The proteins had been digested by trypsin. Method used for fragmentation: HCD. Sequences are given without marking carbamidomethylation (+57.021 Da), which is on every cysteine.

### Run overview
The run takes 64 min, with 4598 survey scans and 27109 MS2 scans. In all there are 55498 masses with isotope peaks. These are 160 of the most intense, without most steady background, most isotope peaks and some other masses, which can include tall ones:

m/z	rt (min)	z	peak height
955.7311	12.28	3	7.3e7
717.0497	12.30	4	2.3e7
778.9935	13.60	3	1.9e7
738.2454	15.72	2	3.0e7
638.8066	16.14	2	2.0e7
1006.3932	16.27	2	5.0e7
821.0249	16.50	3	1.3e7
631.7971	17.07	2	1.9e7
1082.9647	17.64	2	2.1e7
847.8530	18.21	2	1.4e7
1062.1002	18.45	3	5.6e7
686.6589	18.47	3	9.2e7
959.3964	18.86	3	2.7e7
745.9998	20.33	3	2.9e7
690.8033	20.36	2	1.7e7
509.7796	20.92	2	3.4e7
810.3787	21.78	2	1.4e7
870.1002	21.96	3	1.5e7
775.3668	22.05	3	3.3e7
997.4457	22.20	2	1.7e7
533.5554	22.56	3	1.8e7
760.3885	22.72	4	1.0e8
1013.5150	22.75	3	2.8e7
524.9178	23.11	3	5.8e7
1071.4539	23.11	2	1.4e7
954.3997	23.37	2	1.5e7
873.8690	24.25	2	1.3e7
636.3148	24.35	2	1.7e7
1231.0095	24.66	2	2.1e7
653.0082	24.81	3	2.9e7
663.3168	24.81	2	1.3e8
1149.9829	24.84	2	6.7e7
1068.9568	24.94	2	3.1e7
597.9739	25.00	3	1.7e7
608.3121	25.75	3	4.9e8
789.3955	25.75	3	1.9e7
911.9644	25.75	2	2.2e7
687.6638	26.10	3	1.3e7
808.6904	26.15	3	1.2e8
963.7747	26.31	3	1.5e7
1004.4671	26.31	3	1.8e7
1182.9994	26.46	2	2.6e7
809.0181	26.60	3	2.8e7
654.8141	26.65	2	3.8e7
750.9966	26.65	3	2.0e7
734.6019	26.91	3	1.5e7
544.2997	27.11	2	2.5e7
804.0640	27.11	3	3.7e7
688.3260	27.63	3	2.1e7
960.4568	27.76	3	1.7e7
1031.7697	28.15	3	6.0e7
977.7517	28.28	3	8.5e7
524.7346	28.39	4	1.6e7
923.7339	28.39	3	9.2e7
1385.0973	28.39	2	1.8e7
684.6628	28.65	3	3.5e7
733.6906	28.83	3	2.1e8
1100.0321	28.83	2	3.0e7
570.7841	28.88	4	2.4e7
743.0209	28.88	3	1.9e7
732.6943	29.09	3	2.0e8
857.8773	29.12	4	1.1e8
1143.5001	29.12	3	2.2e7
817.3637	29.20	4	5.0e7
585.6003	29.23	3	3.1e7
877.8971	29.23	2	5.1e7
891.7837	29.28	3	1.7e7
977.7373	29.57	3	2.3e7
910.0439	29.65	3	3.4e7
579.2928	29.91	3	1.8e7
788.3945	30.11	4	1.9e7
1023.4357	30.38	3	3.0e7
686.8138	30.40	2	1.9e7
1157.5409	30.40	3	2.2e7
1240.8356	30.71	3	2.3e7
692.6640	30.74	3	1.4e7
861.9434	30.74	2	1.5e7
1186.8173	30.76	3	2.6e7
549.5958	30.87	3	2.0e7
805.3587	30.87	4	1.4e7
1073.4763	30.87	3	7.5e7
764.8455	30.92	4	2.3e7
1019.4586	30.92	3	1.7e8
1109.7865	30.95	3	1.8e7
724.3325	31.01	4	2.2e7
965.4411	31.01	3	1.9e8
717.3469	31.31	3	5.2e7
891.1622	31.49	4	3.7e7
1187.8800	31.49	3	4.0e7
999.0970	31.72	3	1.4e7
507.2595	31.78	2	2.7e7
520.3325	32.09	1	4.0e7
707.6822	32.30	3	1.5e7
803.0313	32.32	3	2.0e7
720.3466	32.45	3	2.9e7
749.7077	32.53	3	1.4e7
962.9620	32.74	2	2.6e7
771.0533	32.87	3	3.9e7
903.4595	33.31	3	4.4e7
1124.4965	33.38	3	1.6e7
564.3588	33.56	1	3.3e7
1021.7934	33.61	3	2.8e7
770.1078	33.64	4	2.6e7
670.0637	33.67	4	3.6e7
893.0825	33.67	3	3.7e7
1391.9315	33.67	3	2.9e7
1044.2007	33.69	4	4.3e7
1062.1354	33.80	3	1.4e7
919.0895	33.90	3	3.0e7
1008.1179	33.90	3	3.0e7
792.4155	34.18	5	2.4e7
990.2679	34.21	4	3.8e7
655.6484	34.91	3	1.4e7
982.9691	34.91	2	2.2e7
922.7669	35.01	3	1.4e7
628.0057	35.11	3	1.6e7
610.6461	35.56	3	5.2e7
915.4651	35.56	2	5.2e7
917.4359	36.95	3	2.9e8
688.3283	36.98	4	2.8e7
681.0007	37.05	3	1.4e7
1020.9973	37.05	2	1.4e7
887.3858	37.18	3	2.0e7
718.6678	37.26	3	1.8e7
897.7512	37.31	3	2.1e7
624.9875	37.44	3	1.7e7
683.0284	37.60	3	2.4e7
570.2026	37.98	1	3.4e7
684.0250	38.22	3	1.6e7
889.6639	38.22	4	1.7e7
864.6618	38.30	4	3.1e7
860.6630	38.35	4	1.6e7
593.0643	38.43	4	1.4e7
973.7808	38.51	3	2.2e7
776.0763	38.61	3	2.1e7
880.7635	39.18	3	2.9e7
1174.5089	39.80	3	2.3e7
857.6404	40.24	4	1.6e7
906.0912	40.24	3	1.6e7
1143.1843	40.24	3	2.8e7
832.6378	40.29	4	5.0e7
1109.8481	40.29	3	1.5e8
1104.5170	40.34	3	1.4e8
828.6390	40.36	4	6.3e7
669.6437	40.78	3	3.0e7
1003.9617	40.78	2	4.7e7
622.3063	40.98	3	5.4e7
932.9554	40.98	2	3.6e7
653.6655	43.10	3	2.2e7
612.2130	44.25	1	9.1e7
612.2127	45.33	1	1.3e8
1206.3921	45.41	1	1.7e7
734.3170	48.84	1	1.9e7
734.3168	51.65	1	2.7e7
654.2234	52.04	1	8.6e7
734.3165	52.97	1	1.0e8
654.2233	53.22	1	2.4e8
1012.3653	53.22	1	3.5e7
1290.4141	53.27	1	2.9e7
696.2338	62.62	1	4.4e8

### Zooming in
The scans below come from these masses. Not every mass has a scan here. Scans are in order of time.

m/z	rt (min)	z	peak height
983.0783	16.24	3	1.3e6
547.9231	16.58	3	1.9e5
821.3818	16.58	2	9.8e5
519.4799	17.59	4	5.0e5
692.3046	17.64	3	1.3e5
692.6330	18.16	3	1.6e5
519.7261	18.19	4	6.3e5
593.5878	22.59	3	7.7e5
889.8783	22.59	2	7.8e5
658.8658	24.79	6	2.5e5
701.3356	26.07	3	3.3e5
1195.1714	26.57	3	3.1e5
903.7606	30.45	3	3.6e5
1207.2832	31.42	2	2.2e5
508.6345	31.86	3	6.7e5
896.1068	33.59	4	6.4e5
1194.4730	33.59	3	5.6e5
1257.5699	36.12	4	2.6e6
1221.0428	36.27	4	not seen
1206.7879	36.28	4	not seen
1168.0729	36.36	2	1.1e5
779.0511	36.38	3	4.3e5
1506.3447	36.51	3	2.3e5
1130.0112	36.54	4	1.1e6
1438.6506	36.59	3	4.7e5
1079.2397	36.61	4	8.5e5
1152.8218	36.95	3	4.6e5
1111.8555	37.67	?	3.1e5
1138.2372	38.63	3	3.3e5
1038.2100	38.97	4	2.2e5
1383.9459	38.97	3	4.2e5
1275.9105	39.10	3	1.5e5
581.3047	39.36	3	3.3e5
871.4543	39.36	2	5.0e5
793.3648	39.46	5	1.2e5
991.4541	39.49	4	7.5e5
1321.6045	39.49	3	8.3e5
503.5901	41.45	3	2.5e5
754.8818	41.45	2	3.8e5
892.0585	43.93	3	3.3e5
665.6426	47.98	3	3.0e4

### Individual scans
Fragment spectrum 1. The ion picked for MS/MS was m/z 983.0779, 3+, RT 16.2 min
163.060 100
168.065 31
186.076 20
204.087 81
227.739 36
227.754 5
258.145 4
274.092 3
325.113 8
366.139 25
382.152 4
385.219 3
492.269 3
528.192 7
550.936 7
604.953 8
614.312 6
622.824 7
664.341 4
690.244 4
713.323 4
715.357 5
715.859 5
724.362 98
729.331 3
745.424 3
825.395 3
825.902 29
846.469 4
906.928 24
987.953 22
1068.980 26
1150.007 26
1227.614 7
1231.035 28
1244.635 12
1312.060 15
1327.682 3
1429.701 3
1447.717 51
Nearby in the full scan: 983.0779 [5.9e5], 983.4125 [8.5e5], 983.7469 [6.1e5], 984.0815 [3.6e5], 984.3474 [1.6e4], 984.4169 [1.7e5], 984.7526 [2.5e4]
Assignments: [(168.065, "oxonium HexNAc-2H2O"), (186.076, "oxonium HexNAc-H2O"), (204.087, "oxonium HexNAc"), (258.145, "y2-NH3"), (366.139, "oxonium HexHexNAc"), (382.152, "b3-NH3"), (385.219, "y3-H2O"), (492.269, "y8(2+)"), (528.192, "oxonium Hex2HexNAc"), (550.936, "Y2(3+)"), (604.953, "Y3(3+)"), (622.824, "Y0(2+)"), (724.362, "Y1(2+)"), (729.331, "b6"), (745.424, "y6"), (825.395, "b7-NH3"), (825.902, "Y2(2+)"), (846.469, "y7"), (906.928, "Y3(2+)"), (987.953, "Y4(2+)"), (1068.980, "Y5(2+)"), (1244.635, "Y0"), (1447.717, "Y1")]
Proposed sequence: FNHTQTIQQK with an N-glycan of about 1703 Da, composition not settled, probability 0.90

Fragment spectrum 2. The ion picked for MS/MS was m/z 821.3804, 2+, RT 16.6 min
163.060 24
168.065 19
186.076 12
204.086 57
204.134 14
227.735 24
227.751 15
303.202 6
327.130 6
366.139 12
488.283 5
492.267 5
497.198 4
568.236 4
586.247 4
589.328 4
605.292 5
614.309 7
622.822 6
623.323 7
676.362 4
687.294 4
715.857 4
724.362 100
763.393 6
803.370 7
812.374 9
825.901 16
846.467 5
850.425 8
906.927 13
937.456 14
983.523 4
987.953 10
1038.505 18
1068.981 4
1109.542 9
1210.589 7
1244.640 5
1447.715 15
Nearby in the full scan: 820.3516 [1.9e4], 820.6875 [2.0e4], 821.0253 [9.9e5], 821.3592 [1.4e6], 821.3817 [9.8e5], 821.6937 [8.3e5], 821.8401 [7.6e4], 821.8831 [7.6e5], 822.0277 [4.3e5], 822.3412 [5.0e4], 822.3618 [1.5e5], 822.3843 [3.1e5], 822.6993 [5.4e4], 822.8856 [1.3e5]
Assignments: [(204.134, "y2"), (303.202, "y3"), (327.130, "b4-H2O"), (488.283, "y6"), (586.247, "b7-H2O"), (589.328, "y7"), (676.362, "y8"), (687.294, "b8-H2O"), (763.393, "y9"), (812.374, "prec-H2O(2+)"), (850.425, "y10"), (937.456, "y11"), (1038.505, "y12"), (1109.542, "y13"), (1210.589, "y14")]
Proposed sequence: EGTGSTATSSSSTGGAVGK, probability 0.99

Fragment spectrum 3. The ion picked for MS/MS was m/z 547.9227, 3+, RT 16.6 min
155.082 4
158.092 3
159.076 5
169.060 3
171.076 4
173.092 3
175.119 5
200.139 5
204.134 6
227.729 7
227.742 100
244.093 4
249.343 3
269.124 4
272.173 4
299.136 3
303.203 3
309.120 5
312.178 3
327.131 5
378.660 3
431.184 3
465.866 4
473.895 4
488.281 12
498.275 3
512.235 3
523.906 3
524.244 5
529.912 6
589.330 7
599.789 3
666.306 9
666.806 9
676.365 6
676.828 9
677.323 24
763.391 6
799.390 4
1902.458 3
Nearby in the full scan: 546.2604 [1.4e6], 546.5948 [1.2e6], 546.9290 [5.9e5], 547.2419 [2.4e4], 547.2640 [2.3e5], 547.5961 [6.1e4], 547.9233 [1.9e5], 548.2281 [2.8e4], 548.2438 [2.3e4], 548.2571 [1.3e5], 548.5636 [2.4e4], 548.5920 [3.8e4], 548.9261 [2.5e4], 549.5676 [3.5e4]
Same neutral mass as scan 2, at another charge and at about the same time. Recurring here: that scan's y2, y3, y6, y7, y8 and y9.
Assignments: [(159.076, "a2"), (169.060, "b2-H2O"), (204.134, "y2"), (303.203, "y3"), (327.131, "b4-H2O"), (488.281, "y6"), (589.330, "y7"), (676.365, "y8"), (763.391, "y9")]
Proposed sequence: EGTGSTATSSSSTGGAVGK, probability 0.90

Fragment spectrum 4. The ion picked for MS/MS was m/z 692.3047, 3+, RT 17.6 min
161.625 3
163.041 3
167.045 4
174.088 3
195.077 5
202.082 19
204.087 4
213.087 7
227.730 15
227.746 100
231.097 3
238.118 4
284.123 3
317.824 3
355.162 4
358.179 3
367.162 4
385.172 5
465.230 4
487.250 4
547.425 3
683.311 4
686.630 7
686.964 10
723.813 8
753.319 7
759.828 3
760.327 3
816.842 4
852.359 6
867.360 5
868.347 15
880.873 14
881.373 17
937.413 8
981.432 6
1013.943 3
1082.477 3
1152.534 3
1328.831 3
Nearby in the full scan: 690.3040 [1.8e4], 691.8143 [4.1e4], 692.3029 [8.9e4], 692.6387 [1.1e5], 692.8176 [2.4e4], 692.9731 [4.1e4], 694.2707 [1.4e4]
Assignments: [(174.088, "a2"), (202.082, "b2"), (284.123, "int DAP"), (355.162, "b4-NH3"), (487.250, "y4"), (686.630, "prec-NH3(3+)"), (686.964, "prec-NH3(3+) iso1"), (723.813, "y12(2+)"), (816.842, "y14(2+)"), (852.359, "y15(2+)"), (880.873, "y16(2+)"), (881.373, "y16(2+) iso1"), (937.413, "y17(2+)")]
Proposed sequence: SNLGADAPHQNGECHPNEK, probability 0.90

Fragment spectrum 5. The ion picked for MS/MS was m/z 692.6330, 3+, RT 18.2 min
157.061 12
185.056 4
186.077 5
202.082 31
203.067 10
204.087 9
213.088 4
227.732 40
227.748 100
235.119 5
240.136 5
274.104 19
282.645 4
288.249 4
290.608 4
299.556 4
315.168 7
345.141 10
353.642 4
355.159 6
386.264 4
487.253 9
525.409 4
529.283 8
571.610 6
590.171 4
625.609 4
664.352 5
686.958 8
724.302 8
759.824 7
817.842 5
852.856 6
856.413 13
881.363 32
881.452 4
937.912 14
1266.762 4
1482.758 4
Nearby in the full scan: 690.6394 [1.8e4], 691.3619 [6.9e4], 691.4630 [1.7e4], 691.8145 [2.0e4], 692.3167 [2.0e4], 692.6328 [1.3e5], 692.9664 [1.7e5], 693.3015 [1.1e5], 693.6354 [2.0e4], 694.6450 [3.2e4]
Relative to scan 4, the neutral mass is about 0.98 Da heavier. Shared peaks include scan 4's b2 and y4. Shifted by that mass, divided by the ion's charge: scan 4's y12(2+) to 724.302, y15(2+) to 852.856, y16(2+) to 881.363, y17(2+) to 937.912.
Assignments: [(185.056, "b2-NH3"), (202.082, "b2"), (235.119, "y4-H2O(2+)"), (315.168, "b3"), (355.159, "b4-NH3"), (487.253, "y4"), (625.609, "y17(3+)"), (686.958, "prec-NH3(3+)"), (724.302, "y12(2+)"), (759.824, "y13(2+)"), (852.856, "y15(2+)"), (881.363, "y16(2+)"), (937.912, "y17(2+)")]
Proposed sequence: SNLGADAPHQN[+0.9840]GECHPNEK, probability 0.85

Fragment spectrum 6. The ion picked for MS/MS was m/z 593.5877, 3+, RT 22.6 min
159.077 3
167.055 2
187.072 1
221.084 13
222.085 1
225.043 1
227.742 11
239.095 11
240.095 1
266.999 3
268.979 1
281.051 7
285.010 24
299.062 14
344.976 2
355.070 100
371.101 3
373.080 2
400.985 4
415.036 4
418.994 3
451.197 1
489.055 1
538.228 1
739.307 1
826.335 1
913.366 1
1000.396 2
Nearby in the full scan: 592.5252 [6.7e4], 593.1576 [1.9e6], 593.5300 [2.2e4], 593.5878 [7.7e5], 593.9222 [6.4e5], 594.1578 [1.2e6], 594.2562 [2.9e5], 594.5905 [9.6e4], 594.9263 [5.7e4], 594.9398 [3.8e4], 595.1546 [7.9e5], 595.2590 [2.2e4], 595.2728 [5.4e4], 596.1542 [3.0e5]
Assignments: [(159.077, "a2"), (187.072, "b2"), (451.197, "y4"), (538.228, "y5"), (739.307, "y7"), (826.335, "y8"), (913.366, "y9"), (1000.396, "y10")]
Proposed sequence: DAYGTASLSSSSNSGSCK, probability 0.90

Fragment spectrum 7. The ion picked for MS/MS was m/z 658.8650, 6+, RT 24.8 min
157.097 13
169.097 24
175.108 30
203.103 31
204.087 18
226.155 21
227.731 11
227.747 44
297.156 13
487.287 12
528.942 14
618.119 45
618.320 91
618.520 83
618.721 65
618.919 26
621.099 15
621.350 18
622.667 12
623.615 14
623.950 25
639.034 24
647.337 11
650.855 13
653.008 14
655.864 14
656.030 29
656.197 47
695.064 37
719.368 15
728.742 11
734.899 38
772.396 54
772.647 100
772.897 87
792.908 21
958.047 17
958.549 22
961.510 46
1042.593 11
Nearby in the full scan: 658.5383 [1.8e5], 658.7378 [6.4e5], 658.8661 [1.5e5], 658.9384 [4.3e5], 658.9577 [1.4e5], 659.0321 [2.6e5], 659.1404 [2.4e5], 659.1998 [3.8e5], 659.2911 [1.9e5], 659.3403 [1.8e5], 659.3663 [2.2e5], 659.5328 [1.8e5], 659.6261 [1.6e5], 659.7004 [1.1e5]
Assignments: [(487.287, "y5"), (621.350, "b6-H2O"), (639.034, "y18(3+)"), (650.855, "b13(2+)"), (655.864, "prec-H2O(6+)"), (656.030, "prec-NH3(6+)"), (656.197, "prec-NH3(6+) iso1"), (695.064, "y20(3+)"), (728.742, "y21(3+)"), (734.899, "b15(2+)"), (958.047, "y18(2+)"), (958.549, "y18(2+) iso1")]
Proposed sequence: VPSQARPPTPAPTPAPAQTPAPSVSTRPQKPPRPAPTAK, probability 0.60

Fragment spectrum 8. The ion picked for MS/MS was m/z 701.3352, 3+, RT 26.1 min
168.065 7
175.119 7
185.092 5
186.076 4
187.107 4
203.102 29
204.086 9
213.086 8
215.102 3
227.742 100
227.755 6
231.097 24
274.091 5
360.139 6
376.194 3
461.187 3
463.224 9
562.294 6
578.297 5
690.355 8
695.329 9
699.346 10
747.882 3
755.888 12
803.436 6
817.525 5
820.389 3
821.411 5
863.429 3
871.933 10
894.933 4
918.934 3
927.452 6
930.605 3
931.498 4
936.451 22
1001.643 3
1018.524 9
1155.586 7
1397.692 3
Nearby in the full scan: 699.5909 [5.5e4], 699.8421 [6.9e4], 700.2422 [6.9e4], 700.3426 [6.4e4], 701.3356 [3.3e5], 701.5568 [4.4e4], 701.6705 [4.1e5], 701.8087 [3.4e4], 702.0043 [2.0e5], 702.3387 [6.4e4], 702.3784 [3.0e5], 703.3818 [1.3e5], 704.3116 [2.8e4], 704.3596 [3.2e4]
Assignments: [(175.119, "y1"), (187.107, "int VS"), (203.102, "a2"), (213.086, "b2-H2O"), (231.097, "b2"), (360.139, "b3"), (376.194, "y3"), (461.187, "b4"), (463.224, "y4"), (562.294, "y5"), (578.297, "y10(2+)"), (690.355, "y6"), (695.329, "prec-H2O(3+)"), (699.346, "y12(2+)"), (755.888, "y13(2+)"), (803.436, "y7"), (820.389, "b14(2+)"), (821.411, "y14(2+)"), (871.933, "y15(2+)"), (927.452, "y16-H2O(2+)"), (931.498, "y8"), (936.451, "y16(2+)"), (1018.524, "y9"), (1155.586, "y10"), (1397.692, "y12")]
Proposed sequence: TEETMLNQHSQLQVSSNR, probability 0.99

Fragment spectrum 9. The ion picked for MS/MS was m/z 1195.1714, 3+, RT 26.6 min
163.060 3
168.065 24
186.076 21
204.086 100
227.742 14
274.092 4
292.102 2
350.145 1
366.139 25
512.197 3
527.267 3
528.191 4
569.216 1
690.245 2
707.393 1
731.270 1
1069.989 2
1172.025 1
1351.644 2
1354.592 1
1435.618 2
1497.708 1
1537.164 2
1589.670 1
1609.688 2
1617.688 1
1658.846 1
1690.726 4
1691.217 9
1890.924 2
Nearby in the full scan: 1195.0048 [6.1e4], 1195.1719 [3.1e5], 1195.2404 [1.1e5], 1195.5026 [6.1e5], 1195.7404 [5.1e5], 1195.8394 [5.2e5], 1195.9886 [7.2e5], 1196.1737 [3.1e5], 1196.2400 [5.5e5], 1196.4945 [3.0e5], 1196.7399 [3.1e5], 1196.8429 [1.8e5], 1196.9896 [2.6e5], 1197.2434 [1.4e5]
Assignments: none
Proposed sequence: not identified

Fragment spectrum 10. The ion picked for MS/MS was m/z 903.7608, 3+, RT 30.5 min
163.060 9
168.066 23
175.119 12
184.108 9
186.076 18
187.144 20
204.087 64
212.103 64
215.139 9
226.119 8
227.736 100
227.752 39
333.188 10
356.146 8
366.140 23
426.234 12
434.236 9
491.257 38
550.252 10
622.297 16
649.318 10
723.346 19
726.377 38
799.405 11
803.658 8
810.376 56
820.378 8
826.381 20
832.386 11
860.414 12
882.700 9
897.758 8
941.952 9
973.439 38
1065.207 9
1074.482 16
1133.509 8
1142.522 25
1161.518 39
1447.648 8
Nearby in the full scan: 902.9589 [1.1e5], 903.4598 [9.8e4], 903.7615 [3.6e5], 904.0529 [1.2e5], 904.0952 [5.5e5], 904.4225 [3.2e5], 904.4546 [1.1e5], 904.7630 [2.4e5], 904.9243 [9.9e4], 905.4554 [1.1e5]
Assignments: [(175.119, "y1"), (187.144, "a2"), (215.139, "b2"), (333.188, "y3"), (356.146, "int PEE"), (426.234, "b4"), (434.236, "y4"), (491.257, "y5"), (550.252, "int PPPEE"), (622.297, "y6"), (649.318, "int PPPEEV"), (723.346, "y7"), (810.376, "y8"), (832.386, "y24(3+)"), (897.758, "prec-H2O(3+)"), (973.439, "y9"), (1074.482, "y10"), (1133.509, "y22-H2O(2+)"), (1142.522, "y22(2+)"), (1161.518, "y11"), (1447.648, "y14")]
Proposed sequence: TLPNPPPEEVSTGTQSTYSTMGTASR, probability 0.99

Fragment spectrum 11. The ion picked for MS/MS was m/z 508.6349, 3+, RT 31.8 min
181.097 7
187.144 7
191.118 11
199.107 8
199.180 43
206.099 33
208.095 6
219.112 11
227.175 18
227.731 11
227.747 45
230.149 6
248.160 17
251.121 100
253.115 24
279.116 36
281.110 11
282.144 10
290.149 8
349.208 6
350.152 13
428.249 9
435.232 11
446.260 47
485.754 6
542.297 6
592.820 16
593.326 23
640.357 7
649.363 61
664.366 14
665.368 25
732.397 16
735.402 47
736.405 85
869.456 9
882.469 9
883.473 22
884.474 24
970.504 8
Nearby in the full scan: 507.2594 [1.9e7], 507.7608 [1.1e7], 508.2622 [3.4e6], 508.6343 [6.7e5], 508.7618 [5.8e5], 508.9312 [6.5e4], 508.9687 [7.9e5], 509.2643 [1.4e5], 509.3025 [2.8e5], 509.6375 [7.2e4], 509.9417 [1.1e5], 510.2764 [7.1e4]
Assignments: [(199.180, "a2"), (227.175, "b2"), (435.232, "y8(2+)"), (485.754, "y9(2+)"), (542.297, "y10(2+)"), (592.820, "y11(2+)"), (640.357, "y12-H2O(2+)"), (649.363, "y12(2+)"), (732.397, "y7"), (869.456, "y8"), (970.504, "y9")]
Proposed sequence: LILTLTHGNVVSTR, probability 0.90
Probably mixed in: MFAAFPTTK, 2+, precursor 507.26. Ions: y2 248.160, b2 279.116, y3 349.208, b3 350.152, y4 446.260, y5 593.326, y6 664.366, y7 735.402, y8 882.469

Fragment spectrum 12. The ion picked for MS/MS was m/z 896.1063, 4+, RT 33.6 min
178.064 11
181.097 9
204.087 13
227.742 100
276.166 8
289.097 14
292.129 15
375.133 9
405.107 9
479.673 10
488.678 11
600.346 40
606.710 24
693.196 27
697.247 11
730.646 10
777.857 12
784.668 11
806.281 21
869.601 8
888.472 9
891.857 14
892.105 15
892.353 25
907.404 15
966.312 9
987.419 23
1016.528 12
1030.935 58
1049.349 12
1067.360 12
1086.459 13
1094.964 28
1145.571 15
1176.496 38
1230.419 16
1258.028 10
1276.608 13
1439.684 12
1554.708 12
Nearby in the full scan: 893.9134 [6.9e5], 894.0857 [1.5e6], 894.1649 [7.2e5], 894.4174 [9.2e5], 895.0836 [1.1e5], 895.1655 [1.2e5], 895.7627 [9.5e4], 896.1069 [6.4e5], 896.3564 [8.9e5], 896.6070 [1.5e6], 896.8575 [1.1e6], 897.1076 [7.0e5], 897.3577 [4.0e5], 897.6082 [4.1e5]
Assignments: [(276.166, "y2"), (289.097, "b2"), (292.129, "int YQ"), (375.133, "int CVD"), (405.107, "int CDE"), (600.346, "y5"), (693.196, "b5"), (777.857, "y12(2+)"), (784.668, "y18(3+)"), (806.281, "b6"), (888.472, "y7"), (891.857, "prec-NH3(4+)"), (892.105, "prec-NH3(4+) iso1"), (892.353, "prec-NH3(4+) iso2"), (907.404, "y14(2+)"), (966.312, "b7"), (987.419, "y15(2+)"), (1016.528, "y8"), (1030.935, "y16(2+)"), (1049.349, "b8-H2O"), (1067.360, "b8"), (1086.459, "y17-NH3(2+)"), (1094.964, "y17(2+)"), (1145.571, "y9"), (1176.496, "y18(2+)"), (1230.419, "b9"), (1258.028, "y19(2+)"), (1276.608, "y10"), (1439.684, "y11"), (1554.708, "y12")]
Proposed sequence: CQCDELCTYYQSCCVDYMEQCKPQVTR, probability 0.99

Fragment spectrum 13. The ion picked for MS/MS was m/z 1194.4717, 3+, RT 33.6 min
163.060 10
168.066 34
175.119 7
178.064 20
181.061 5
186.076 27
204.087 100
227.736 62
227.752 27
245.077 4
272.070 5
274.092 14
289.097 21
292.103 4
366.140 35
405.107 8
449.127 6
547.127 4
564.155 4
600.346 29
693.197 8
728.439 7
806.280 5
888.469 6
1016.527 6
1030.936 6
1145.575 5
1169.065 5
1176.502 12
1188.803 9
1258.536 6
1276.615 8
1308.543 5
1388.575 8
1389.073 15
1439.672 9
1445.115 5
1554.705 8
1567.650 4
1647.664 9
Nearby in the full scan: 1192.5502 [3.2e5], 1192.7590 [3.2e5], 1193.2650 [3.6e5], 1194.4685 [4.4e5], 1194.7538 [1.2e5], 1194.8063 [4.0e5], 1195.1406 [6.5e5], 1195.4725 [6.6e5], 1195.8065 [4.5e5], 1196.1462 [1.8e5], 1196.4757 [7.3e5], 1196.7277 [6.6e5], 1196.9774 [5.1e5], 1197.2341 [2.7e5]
The same neutral mass as scan 12, in a different charge state and at about the same time. Shared peaks include scan 12's y7, y8, y9, y10, y11, y12, y16(2+) and y18(2+).
Assignments: [(175.119, "y1"), (272.070, "b2-NH3"), (289.097, "b2"), (405.107, "int CDE"), (449.127, "b3"), (547.127, "b4-NH3"), (564.155, "b4"), (600.346, "y5"), (693.197, "b5"), (728.439, "y6"), (806.280, "b6"), (888.469, "y7"), (1016.527, "y8"), (1030.936, "y16(2+)"), (1145.575, "y9"), (1176.502, "y18(2+)"), (1188.803, "prec-NH3(3+)"), (1276.615, "y10"), (1308.543, "y20(2+)"), (1388.575, "y21(2+)"), (1389.073, "y21(2+) iso1"), (1439.672, "y11"), (1445.115, "y22(2+)"), (1554.705, "y12")]
Proposed sequence: CQCDELCTYYQSCCVDYMEQCKPQVTR, probability 0.99

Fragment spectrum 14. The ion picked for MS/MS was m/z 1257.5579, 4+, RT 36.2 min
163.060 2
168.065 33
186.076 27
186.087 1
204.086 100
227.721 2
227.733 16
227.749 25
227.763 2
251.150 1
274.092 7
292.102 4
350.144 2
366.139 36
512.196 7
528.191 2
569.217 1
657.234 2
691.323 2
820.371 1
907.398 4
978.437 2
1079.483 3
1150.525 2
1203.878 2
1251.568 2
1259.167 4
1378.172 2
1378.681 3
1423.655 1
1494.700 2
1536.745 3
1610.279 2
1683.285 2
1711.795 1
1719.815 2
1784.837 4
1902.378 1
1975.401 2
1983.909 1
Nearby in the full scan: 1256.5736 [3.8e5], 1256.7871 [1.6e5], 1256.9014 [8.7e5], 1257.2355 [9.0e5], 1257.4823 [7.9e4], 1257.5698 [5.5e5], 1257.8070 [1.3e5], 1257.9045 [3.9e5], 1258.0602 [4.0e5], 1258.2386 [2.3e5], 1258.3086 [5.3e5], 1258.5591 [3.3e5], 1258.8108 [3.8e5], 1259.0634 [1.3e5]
Assignments: none
Proposed sequence: unidentified

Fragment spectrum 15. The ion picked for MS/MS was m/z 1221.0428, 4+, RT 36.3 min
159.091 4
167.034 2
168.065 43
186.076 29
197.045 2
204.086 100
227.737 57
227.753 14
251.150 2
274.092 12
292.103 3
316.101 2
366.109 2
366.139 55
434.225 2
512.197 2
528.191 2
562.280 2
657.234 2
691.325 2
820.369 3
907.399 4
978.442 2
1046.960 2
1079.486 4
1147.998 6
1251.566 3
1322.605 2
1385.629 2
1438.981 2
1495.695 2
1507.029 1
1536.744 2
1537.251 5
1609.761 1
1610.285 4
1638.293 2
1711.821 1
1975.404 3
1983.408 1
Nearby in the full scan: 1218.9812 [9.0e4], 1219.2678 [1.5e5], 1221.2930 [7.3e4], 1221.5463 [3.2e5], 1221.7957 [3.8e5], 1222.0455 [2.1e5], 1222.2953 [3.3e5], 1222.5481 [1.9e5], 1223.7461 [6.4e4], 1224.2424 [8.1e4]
Assignments: [(168.065, "oxonium HexNAc-2H2O"), (186.076, "oxonium HexNAc-H2O"), (204.086, "oxonium HexNAc"), (251.150, "b2"), (366.139, "oxonium HexHexNAc"), (434.225, "y4"), (512.197, "oxonium HexHexNAcFuc"), (528.191, "oxonium Hex2HexNAc"), (562.280, "y5"), (691.325, "y6"), (820.369, "y7"), (907.399, "y8"), (978.442, "y9"), (1079.486, "y10"), (1251.566, "y12"), (1322.605, "y13"), (1536.744, "Y1(2+)"), (1537.251, "Y1(2+) iso1"), (1609.761, "Y1+Fuc(2+)"), (1638.293, "Y2(2+)")]
Proposed sequence: LHPNVTLDGESLVATATATASEEQEGTK with an N-glycan of about 2011 Da, composition not settled, taking the precursor as the M+1 isotope peak, probability 0.90

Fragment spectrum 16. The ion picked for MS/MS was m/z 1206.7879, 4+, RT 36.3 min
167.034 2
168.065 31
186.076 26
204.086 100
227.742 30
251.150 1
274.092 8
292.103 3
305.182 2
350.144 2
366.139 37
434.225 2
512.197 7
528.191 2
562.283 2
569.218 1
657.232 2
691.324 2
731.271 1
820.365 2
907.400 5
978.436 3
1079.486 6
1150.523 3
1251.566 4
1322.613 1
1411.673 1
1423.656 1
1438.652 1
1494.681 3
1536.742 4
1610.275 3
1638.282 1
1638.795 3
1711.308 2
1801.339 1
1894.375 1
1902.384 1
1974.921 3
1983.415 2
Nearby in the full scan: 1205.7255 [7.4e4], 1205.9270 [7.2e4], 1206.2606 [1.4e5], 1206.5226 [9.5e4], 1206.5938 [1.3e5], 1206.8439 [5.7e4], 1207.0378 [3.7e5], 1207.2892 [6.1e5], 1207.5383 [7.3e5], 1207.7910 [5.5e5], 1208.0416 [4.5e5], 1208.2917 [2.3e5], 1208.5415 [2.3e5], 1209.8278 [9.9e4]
Assignments: [(168.065, "oxonium HexNAc-2H2O"), (186.076, "oxonium HexNAc-H2O"), (204.086, "oxonium HexNAc"), (251.150, "b2"), (274.092, "oxonium NeuAc-H2O"), (292.103, "oxonium NeuAc"), (305.182, "y3"), (366.139, "oxonium HexHexNAc"), (434.225, "y4"), (528.191, "oxonium Hex2HexNAc"), (562.283, "y5"), (657.232, "oxonium HexHexNAcNeuAc"), (691.324, "y6"), (820.365, "y7"), (907.400, "y8"), (978.436, "y9"), (1079.486, "y10"), (1150.523, "y11"), (1251.566, "y12"), (1322.613, "y13"), (1423.656, "y14"), (1494.681, "y15"), (1536.742, "Y1(2+)"), (1638.282, "Y2(2+)"), (1638.795, "Y2(2+) iso1")]
Proposed sequence: LHPNVTLDGESLVATATATASEEQEGTK with an N-glycan of about 1955 Da, composition not settled, probability 0.90

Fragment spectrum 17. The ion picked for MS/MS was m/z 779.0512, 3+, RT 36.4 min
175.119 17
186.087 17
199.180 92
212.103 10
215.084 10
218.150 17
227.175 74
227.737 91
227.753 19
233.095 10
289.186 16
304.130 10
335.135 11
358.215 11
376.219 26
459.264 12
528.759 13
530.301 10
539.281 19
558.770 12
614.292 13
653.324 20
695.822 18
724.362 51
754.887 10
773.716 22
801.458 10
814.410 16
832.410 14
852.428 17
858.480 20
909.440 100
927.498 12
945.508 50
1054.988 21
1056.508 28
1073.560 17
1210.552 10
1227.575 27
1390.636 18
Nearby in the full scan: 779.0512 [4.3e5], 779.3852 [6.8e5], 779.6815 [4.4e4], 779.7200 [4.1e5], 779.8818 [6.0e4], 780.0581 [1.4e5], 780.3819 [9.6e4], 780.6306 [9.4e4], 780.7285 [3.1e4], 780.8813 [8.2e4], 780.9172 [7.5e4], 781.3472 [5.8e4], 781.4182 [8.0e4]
Assignments: [(186.087, "int GQ"), (199.180, "a2"), (215.084, "int MT-H2O"), (218.150, "y2"), (227.175, "b2"), (233.095, "int MT"), (289.186, "y3"), (304.130, "int MTA"), (335.135, "int YGN"), (358.215, "b3"), (376.219, "y4"), (459.264, "b4"), (528.759, "y10(2+)"), (530.301, "b5"), (539.281, "y5"), (614.292, "y12(2+)"), (653.324, "y6"), (695.822, "y13(2+)"), (724.362, "y7"), (814.410, "b9-H2O"), (852.428, "y8"), (909.440, "y9"), (927.498, "b10-H2O"), (945.508, "b10"), (1054.988, "y21(2+)"), (1056.508, "y10"), (1210.552, "y12-NH3"), (1227.575, "y12"), (1390.636, "y13")]
Proposed sequence: IIMTASASGIYGNFGQANYSAAK, probability 0.99

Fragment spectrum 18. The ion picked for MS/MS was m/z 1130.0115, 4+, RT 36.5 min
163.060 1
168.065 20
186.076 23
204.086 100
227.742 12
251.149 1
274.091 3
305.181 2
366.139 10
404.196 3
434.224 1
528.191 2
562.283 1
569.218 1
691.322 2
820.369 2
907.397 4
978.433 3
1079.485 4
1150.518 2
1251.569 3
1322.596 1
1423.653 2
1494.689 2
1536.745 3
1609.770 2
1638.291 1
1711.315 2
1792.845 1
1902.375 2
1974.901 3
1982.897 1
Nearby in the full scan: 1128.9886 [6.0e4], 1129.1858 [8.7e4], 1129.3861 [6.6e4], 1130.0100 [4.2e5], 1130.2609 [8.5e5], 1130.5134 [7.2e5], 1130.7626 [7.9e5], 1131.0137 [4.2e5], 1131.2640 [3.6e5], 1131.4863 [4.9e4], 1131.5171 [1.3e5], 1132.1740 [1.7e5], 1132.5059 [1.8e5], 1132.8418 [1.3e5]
Assignments: [(168.065, "oxonium HexNAc-2H2O"), (186.076, "oxonium HexNAc-H2O"), (204.086, "oxonium HexNAc"), (251.149, "b2"), (305.181, "y3"), (366.139, "oxonium HexHexNAc"), (434.224, "y4"), (528.191, "oxonium Hex2HexNAc"), (562.283, "y5"), (691.322, "y6"), (820.369, "y7"), (907.397, "y8"), (978.433, "y9"), (1079.485, "y10"), (1150.518, "y11"), (1251.569, "y12"), (1322.596, "y13"), (1423.653, "y14"), (1494.689, "y15"), (1536.745, "Y1(2+)"), (1609.770, "Y1+Fuc(2+)"), (1638.291, "Y2(2+)"), (1711.315, "Y2+Fuc(2+)")]
Proposed sequence: LHPN[+1647.6132]VTLDGESLVATATATASEEQEGTK, probability 0.90

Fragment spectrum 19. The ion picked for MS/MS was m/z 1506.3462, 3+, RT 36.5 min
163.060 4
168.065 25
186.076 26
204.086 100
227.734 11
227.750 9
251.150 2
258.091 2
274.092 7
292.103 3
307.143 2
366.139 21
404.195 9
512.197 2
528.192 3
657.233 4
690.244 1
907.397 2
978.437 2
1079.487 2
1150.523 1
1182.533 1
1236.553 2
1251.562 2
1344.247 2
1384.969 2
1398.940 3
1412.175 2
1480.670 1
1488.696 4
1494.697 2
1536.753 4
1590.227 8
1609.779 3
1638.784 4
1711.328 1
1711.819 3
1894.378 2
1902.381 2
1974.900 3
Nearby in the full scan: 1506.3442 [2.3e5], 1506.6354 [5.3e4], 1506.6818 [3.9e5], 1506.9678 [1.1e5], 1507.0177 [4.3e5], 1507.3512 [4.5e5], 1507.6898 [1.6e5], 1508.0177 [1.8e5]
Assignments: [(168.065, "oxonium HexNAc-2H2O"), (186.076, "oxonium HexNAc-H2O"), (204.086, "oxonium HexNAc"), (251.150, "b2"), (366.139, "oxonium HexHexNAc"), (512.197, "oxonium HexHexNAcFuc"), (528.192, "oxonium Hex2HexNAc"), (907.397, "y8"), (978.437, "y9"), (1079.487, "y10"), (1150.523, "y11"), (1251.562, "y12"), (1494.697, "y15"), (1536.753, "Y1(2+)"), (1609.779, "Y1+Fuc(2+)"), (1711.328, "Y2+Fuc(2+)"), (1711.819, "Y2+Fuc(2+) iso1")]
Proposed sequence: LHPNVTLDGESLVATATATASEEQEGTK carrying about 1648 Da of N-glycan of unsettled composition, probability 0.90

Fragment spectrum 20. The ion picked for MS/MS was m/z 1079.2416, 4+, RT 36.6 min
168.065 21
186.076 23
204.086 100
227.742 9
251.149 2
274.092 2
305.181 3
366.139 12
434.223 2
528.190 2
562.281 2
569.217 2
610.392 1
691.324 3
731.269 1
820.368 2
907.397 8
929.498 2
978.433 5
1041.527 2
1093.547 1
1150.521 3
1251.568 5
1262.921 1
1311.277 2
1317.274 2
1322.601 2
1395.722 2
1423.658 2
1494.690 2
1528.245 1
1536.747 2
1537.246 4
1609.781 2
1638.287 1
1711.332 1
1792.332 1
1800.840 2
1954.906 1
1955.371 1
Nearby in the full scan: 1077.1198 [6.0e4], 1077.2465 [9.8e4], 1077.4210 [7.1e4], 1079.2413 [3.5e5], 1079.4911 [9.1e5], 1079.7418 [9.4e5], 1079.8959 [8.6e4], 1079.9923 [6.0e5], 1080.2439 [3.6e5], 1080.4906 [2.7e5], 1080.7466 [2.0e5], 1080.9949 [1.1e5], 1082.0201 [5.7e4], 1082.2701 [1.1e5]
Assignments: [(168.065, "oxonium HexNAc-2H2O"), (186.076, "oxonium HexNAc-H2O"), (204.086, "oxonium HexNAc"), (251.149, "b2"), (305.181, "y3"), (366.139, "oxonium HexHexNAc"), (434.223, "y4"), (528.190, "oxonium Hex2HexNAc"), (562.281, "y5"), (691.324, "y6"), (820.368, "y7"), (907.397, "y8"), (978.433, "y9"), (1150.521, "y11"), (1251.568, "y12"), (1322.601, "y13"), (1423.658, "y14"), (1494.690, "y15"), (1536.747, "Y1(2+)"), (1537.246, "Y1(2+) iso1"), (1609.781, "Y1+Fuc(2+)"), (1638.287, "Y2(2+)")]
Proposed sequence: LHPN[+1444.5339]VTLDGESLVATATATASEEQEGTK, probability 0.90

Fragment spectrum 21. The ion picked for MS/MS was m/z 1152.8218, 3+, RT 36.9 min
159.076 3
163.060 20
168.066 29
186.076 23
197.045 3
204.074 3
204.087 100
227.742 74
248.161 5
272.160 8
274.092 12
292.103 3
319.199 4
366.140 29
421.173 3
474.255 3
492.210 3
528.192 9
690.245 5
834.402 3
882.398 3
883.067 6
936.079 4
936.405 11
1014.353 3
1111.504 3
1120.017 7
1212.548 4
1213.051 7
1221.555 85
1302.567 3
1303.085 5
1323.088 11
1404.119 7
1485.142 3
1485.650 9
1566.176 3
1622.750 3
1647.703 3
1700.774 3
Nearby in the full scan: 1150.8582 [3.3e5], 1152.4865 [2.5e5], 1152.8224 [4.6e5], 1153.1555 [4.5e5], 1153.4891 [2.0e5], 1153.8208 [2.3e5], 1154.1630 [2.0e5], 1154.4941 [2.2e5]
Assignments: [(159.076, "int TG"), (168.066, "oxonium HexNAc-2H2O"), (186.076, "oxonium HexNAc-H2O"), (204.087, "oxonium HexNAc"), (248.161, "y2"), (319.199, "y3"), (366.140, "oxonium HexHexNAc"), (421.173, "b4"), (492.210, "b5"), (528.192, "oxonium Hex2HexNAc"), (882.398, "Y4(3+)"), (936.405, "Y5(3+)"), (1323.088, "Y4(2+)"), (1404.119, "Y5(2+)")]
Proposed sequence: DFTGAITLLEEYENATK, glycosylated (about 1541 Da of glycan, composition uncertain), taking the precursor as the M+1 isotope peak, probability 0.90

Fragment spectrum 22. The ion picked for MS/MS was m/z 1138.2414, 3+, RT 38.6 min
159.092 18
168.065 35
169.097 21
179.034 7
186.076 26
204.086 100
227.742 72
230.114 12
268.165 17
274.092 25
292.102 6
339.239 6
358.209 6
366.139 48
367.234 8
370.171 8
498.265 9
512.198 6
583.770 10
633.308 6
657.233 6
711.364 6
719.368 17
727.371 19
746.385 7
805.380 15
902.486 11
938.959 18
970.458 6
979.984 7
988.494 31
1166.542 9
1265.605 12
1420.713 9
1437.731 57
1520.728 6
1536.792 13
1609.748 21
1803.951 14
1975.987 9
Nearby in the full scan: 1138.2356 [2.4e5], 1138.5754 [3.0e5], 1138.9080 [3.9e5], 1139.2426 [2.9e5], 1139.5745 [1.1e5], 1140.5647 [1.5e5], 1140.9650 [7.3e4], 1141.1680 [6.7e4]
Assignments: none
Proposed sequence: no peptide assigned

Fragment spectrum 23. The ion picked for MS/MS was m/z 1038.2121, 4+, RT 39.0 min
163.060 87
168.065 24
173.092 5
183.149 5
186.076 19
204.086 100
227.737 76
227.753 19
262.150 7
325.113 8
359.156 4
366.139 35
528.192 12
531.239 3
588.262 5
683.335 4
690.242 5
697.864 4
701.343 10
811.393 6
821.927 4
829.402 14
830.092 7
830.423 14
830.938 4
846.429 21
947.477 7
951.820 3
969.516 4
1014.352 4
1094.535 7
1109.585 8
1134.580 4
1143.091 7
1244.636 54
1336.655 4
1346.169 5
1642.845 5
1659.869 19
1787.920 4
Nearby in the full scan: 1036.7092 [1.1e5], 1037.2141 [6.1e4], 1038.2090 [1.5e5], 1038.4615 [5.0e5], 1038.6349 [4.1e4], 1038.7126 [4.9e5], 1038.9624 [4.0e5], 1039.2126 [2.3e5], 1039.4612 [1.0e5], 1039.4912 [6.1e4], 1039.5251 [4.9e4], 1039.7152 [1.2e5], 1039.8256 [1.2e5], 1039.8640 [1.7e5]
Assignments: [(168.065, "oxonium HexNAc-2H2O"), (173.092, "b2"), (186.076, "oxonium HexNAc-H2O"), (204.086, "oxonium HexNAc"), (262.150, "y2"), (359.156, "b4"), (366.139, "oxonium HexHexNAc"), (528.192, "oxonium Hex2HexNAc"), (531.239, "b6"), (588.262, "b7"), (683.335, "b8-H2O"), (701.343, "b8"), (811.393, "b9-H2O"), (829.402, "b9"), (830.092, "Y1(3+)"), (830.423, "Y1(3+) iso1"), (1143.091, "Y0(2+)"), (1244.636, "Y1(2+)"), (1346.169, "Y2(2+)"), (1642.845, "b16")]
Proposed sequence: TAADATGLQPILNQFTPAN[+1864.6342]VSR, probability 0.90

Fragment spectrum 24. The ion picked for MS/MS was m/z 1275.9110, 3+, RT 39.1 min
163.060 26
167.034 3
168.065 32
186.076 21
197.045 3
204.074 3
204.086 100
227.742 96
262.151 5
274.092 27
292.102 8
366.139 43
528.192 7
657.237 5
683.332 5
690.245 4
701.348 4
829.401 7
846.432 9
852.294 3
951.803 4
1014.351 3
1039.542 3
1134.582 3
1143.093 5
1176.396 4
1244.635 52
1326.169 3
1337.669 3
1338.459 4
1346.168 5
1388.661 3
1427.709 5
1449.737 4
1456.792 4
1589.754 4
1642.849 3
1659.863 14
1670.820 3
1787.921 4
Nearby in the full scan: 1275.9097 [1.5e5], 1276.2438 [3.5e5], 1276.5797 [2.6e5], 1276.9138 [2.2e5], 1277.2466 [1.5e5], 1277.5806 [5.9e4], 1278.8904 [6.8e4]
Assignments: [(168.065, "oxonium HexNAc-2H2O"), (186.076, "oxonium HexNAc-H2O"), (204.086, "oxonium HexNAc"), (262.151, "y2"), (366.139, "oxonium HexHexNAc"), (528.192, "oxonium Hex2HexNAc"), (683.332, "b8-H2O"), (701.348, "b8"), (829.401, "b9"), (951.803, "Y3(3+)"), (1039.542, "b11"), (1143.093, "Y0(2+)"), (1244.635, "Y1(2+)"), (1346.168, "Y2(2+)"), (1456.792, "y13"), (1642.849, "b16")]
Proposed sequence: TAADATGLQPILNQFTPANVSR plus an N-glycan near 1541 Da; its composition is open, probability 0.90

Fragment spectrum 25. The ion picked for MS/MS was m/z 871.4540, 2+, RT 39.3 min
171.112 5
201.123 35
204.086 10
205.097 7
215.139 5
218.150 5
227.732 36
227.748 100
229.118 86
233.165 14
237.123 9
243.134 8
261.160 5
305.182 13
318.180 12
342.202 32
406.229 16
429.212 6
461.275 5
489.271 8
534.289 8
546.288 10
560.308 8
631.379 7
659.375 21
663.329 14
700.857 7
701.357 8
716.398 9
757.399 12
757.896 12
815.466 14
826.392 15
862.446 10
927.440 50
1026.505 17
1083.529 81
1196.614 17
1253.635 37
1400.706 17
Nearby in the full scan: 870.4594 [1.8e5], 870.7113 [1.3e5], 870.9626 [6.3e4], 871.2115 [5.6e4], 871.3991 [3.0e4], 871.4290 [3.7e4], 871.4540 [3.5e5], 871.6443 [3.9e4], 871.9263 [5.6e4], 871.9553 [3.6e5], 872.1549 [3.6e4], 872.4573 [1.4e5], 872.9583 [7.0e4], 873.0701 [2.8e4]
Assignments: [(171.112, "int GL"), (201.123, "a2"), (205.097, "int FG"), (215.139, "int EL-CO"), (218.150, "y2"), (229.118, "b2"), (233.165, "int LF-CO"), (243.134, "int EL"), (261.160, "int LF"), (305.182, "y3"), (318.180, "int LFG"), (342.202, "b3"), (406.229, "y4"), (461.275, "a4"), (489.271, "b4"), (534.289, "y5"), (546.288, "b5"), (631.379, "a6"), (659.375, "b6"), (663.329, "y6"), (700.857, "y13(2+)"), (701.357, "y13(2+) iso1"), (716.398, "b7"), (757.399, "y14(2+)"), (757.896, "y14(2+) iso1"), (815.466, "b8"), (826.392, "y7"), (862.446, "prec-H2O(2+)"), (927.440, "y8"), (1026.505, "y9"), (1083.529, "y10"), (1196.614, "y11"), (1253.635, "y12"), (1400.706, "y13")]
Proposed sequence: VELFGLGVTYEQTSAK, probability 0.99

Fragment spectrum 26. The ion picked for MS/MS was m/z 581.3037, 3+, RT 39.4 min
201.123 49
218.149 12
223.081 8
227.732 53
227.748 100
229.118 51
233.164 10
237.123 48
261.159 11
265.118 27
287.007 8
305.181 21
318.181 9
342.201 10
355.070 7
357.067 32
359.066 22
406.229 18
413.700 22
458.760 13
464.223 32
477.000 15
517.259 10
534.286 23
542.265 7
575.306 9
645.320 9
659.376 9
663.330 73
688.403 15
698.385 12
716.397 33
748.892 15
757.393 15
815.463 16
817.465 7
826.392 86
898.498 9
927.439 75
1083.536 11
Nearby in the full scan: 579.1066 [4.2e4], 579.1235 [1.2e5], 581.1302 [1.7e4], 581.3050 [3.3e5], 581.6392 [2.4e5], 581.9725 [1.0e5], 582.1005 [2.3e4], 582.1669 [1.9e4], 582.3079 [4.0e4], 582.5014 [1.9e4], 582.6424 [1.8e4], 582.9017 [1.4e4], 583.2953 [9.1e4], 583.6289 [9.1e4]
The same neutral mass as scan 25, at another charge and at about the same time. Recurring here: that scan's y3, y4, y5, y6, y7, y8, y10 and y14(2+).
Assignments: [(201.123, "a2"), (218.149, "y2"), (229.118, "b2"), (233.164, "int LF-CO"), (237.123, "int TY-CO"), (261.159, "int LF"), (265.118, "int TY"), (305.181, "y3"), (318.181, "int LFG"), (342.201, "b3"), (406.229, "y4"), (413.700, "y7(2+)"), (464.223, "y8(2+)"), (517.259, "y5-NH3"), (534.286, "y5"), (542.265, "y10(2+)"), (575.306, "prec-H2O(3+)"), (645.320, "y6-H2O"), (659.376, "b6"), (663.330, "y6"), (688.403, "a7"), (698.385, "b7-H2O"), (716.397, "b7"), (757.393, "y14(2+)"), (815.463, "b8"), (826.392, "y7"), (898.498, "b9-H2O"), (927.439, "y8"), (1083.536, "y10")]
Proposed sequence: VELFGLGVTYEQTSAK, probability 0.99

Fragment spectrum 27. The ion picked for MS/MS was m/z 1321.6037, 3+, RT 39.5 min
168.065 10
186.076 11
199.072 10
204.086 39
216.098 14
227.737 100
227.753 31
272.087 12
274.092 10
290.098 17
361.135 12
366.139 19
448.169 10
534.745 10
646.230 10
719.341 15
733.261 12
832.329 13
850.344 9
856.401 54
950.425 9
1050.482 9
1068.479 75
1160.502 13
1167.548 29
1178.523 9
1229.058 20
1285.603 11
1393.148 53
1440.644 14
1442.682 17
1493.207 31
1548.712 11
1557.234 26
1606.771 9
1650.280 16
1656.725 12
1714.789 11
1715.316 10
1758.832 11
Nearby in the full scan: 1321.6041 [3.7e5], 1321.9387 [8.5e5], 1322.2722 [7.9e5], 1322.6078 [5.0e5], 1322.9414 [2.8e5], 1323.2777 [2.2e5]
Assignments: [(216.098, "int SQ"), (272.087, "b3-H2O"), (290.098, "b3"), (361.135, "b4"), (448.169, "b5"), (534.745, "y10(2+)"), (646.230, "b7-H2O"), (719.341, "y7"), (733.261, "b8-H2O"), (832.329, "b9-H2O"), (850.344, "b9"), (856.401, "y8"), (950.425, "y19(2+)"), (1050.482, "y21(2+)"), (1068.479, "y10"), (1160.502, "b12-H2O"), (1167.548, "y11"), (1178.523, "b12"), (1229.058, "y24(2+)"), (1285.603, "y25(2+)"), (1393.148, "y27(2+)"), (1440.644, "y14"), (1442.682, "y28(2+)"), (1493.207, "y29(2+)"), (1548.712, "y30-NH3(2+)"), (1557.234, "y30(2+)"), (1606.771, "y31(2+)"), (1650.280, "y32(2+)"), (1656.725, "y16"), (1714.789, "y33(2+)")]
Proposed sequence: SSDASSESVQTVSQIEVESLTAASESADVPDHTNANSGR, probability 0.99

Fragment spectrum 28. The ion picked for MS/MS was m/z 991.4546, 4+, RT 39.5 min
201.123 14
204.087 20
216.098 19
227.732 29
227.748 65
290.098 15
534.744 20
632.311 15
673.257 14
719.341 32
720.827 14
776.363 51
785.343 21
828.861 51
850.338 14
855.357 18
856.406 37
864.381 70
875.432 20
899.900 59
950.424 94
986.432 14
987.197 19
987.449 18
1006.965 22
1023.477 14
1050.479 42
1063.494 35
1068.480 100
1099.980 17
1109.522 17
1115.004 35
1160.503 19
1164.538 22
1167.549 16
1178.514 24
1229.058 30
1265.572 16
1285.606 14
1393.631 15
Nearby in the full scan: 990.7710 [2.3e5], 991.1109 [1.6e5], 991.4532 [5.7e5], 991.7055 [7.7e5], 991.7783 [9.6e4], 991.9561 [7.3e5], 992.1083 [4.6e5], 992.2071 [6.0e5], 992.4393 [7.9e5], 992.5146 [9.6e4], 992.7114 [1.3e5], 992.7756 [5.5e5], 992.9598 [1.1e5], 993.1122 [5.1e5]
The same neutral mass as scan 27, in a different charge state and at about the same time. Recurring here: scan 27's y8, y10, y10(2+), y11, y19(2+), y21(2+), y24(2+) and y25(2+).
Assignments: [(201.123, "int TV"), (216.098, "int SQ"), (290.098, "b3"), (534.744, "y10(2+)"), (719.341, "y7"), (720.827, "y14(2+)"), (785.343, "y15(2+)"), (828.861, "y16(2+)"), (850.338, "b9"), (856.406, "y8"), (864.381, "y17(2+)"), (899.900, "y18(2+)"), (950.424, "y19(2+)"), (987.197, "prec-NH3(4+)"), (987.449, "prec-NH3(4+) iso1"), (1006.965, "y20(2+)"), (1050.479, "y21(2+)"), (1068.480, "y10"), (1115.004, "y22(2+)"), (1160.503, "b12-H2O"), (1164.538, "y23(2+)"), (1167.549, "y11"), (1178.514, "b12"), (1229.058, "y24(2+)"), (1285.606, "y25(2+)")]
Proposed sequence: SSDASSESVQTVSQIEVESLTAASESADVPDHTNANSGR, probability 0.99
Probably mixed in: FSHDADPEVSYNSIFAMGMVGSGTNNAR, 3+, precursor 992.11. Ions: y6 632.311, b6 673.257, y8 776.363, y9 875.432, y11 1063.494, y13 1265.572

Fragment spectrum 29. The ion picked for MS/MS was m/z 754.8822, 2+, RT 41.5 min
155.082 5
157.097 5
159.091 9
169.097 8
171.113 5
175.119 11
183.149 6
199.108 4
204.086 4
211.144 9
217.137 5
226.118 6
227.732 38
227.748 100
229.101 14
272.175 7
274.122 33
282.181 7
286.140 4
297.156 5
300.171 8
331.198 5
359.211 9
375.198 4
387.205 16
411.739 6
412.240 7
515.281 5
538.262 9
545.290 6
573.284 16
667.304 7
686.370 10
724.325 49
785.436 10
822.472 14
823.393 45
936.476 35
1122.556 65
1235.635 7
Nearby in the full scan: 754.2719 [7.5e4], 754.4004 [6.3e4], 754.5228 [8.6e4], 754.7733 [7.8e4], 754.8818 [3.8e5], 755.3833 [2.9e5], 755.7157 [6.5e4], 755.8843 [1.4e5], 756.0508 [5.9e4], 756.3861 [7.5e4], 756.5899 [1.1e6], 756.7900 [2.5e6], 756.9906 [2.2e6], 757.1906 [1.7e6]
Assignments: [(157.097, "int VG"), (159.091, "Imm-W"), (175.119, "y1"), (272.175, "int IW-CO"), (274.122, "b3"), (286.140, "int VGE"), (300.171, "int IW"), (359.211, "a4"), (375.198, "y3"), (387.205, "b4"), (538.262, "y4"), (545.290, "a5"), (573.284, "b5"), (667.304, "y5"), (686.370, "b6"), (724.325, "y6"), (785.436, "b7"), (823.393, "y7"), (936.476, "y8"), (1122.556, "y9"), (1235.635, "y10")]
Proposed sequence: AAMIWIVGEYAER, probability 0.99

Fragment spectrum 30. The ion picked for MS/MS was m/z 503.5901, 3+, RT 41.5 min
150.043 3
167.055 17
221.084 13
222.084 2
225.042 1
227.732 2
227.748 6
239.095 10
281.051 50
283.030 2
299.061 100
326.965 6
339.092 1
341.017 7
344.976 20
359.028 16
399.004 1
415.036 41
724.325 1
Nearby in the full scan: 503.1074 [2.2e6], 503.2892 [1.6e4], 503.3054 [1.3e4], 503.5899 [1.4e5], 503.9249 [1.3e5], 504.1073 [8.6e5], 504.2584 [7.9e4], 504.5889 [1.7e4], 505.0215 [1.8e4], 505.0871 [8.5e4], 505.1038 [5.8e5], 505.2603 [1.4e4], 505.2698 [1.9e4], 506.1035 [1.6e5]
Assignments: [(724.325, "y6")]
Proposed sequence: AAMIWIVGEYAER, probability 0.60

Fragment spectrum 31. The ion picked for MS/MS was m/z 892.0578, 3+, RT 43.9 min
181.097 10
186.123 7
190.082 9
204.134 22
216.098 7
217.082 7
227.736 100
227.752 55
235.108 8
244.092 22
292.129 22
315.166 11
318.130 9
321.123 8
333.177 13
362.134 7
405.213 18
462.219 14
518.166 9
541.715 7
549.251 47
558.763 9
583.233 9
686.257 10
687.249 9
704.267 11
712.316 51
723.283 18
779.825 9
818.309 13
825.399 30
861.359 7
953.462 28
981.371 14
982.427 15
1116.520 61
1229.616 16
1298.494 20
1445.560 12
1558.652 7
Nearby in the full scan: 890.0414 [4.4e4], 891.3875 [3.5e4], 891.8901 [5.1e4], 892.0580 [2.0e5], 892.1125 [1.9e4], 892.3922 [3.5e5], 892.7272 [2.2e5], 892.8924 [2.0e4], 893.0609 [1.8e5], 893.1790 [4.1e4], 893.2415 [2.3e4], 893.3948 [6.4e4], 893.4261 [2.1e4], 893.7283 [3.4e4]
Assignments: [(186.123, "y2-H2O"), (204.134, "y2"), (216.098, "a2"), (217.082, "int TD"), (244.092, "b2"), (292.129, "int YQ"), (315.166, "y3-H2O"), (318.130, "int TTD"), (333.177, "y3"), (405.213, "int IYQ"), (462.219, "y4"), (518.166, "b4"), (549.251, "y5"), (558.763, "y9(2+)"), (686.257, "b6-H2O"), (704.267, "b6"), (712.316, "y6"), (818.309, "b7"), (825.399, "y7"), (953.462, "y8"), (981.371, "b8"), (1116.520, "y9"), (1298.494, "b11"), (1445.560, "b12"), (1558.652, "b13")]
Proposed sequence: NENCSVNYTTDFIYQLYSEEGK, probability 0.99

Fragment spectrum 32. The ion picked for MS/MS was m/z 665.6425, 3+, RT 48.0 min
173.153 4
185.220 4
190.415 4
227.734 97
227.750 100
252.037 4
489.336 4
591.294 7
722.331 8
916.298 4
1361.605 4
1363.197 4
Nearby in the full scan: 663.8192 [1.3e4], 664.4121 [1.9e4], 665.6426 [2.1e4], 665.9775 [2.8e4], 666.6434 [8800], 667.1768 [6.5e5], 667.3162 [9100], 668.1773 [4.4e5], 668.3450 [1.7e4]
Assignments: [(591.294, "y5"), (722.331, "y6")]
Proposed sequence: ENVDIWSVGCIMGEMVR, probability 0.60

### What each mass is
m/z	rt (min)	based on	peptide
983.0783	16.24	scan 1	FNHTQTIQQK with an N-glycan of about 1703 Da, composition not settled
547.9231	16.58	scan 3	EGTGSTATSSSSTGGAVGK
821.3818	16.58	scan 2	EGTGSTATSSSSTGGAVGK
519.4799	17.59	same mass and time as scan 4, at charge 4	SNLGADAPHQNGECHPNEK
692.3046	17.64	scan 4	SNLGADAPHQNGECHPNEK
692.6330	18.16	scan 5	SNLGADAPHQN[+0.9840]GECHPNEK
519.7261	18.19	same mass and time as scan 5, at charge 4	SNLGADAPHQN[+0.9840]GECHPNEK
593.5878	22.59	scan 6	DAYGTASLSSSSNSGSCK
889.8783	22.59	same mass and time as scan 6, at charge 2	DAYGTASLSSSSNSGSCK
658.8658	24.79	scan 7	VPSQARPPTPAPTPAPAQTPAPSVSTRPQKPPRPAPTAK (uncertain)
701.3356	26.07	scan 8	TEETMLNQHSQLQVSSNR
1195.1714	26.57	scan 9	unknown
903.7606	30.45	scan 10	TLPNPPPEEVSTGTQSTYSTMGTASR
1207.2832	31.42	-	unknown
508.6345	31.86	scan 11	LILTLTHGNVVSTR
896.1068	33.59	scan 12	CQCDELCTYYQSCCVDYMEQCKPQVTR
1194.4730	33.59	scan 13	CQCDELCTYYQSCCVDYMEQCKPQVTR
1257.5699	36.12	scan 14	unknown
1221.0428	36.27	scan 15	LHPNVTLDGESLVATATATASEEQEGTK plus an N-glycan near 2011 Da; its composition is open, taking the precursor as the M+1 isotope peak
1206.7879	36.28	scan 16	LHPNVTLDGESLVATATATASEEQEGTK with an N-glycan of about 1955 Da, composition not settled
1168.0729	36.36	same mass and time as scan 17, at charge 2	IIMTASASGIYGNFGQANYSAAK
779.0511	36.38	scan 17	IIMTASASGIYGNFGQANYSAAK
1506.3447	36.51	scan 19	LHPNVTLDGESLVATATATASEEQEGTK, glycosylated (about 1648 Da of glycan, composition uncertain)
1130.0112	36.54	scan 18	LHPN[+1647.6132]VTLDGESLVATATATASEEQEGTK
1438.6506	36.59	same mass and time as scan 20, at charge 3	LHPN[+1444.5339]VTLDGESLVATATATASEEQEGTK
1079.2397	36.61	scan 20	LHPN[+1444.5339]VTLDGESLVATATATASEEQEGTK
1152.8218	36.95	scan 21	DFTGAITLLEEYENATK carrying about 1541 Da of N-glycan of unsettled composition, taking the precursor as the M+1 isotope peak
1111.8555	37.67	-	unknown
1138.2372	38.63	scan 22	unknown
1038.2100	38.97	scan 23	TAADATGLQPILNQFTPAN[+1864.6342]VSR
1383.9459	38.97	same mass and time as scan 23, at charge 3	TAADATGLQPILNQFTPAN[+1864.6342]VSR
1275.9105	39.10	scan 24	TAADATGLQPILNQFTPANVSR, glycosylated (about 1541 Da of glycan, composition uncertain)
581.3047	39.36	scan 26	VELFGLGVTYEQTSAK
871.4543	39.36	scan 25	VELFGLGVTYEQTSAK
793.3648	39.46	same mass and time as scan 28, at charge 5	SSDASSESVQTVSQIEVESLTAASESADVPDHTNANSGR
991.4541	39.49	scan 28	SSDASSESVQTVSQIEVESLTAASESADVPDHTNANSGR
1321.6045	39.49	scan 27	SSDASSESVQTVSQIEVESLTAASESADVPDHTNANSGR
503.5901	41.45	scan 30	AAMIWIVGEYAER (uncertain)
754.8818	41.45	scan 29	AAMIWIVGEYAER
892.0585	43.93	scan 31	NENCSVNYTTDFIYQLYSEEGK
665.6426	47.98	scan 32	ENVDIWSVGCIMGEMVR (uncertain)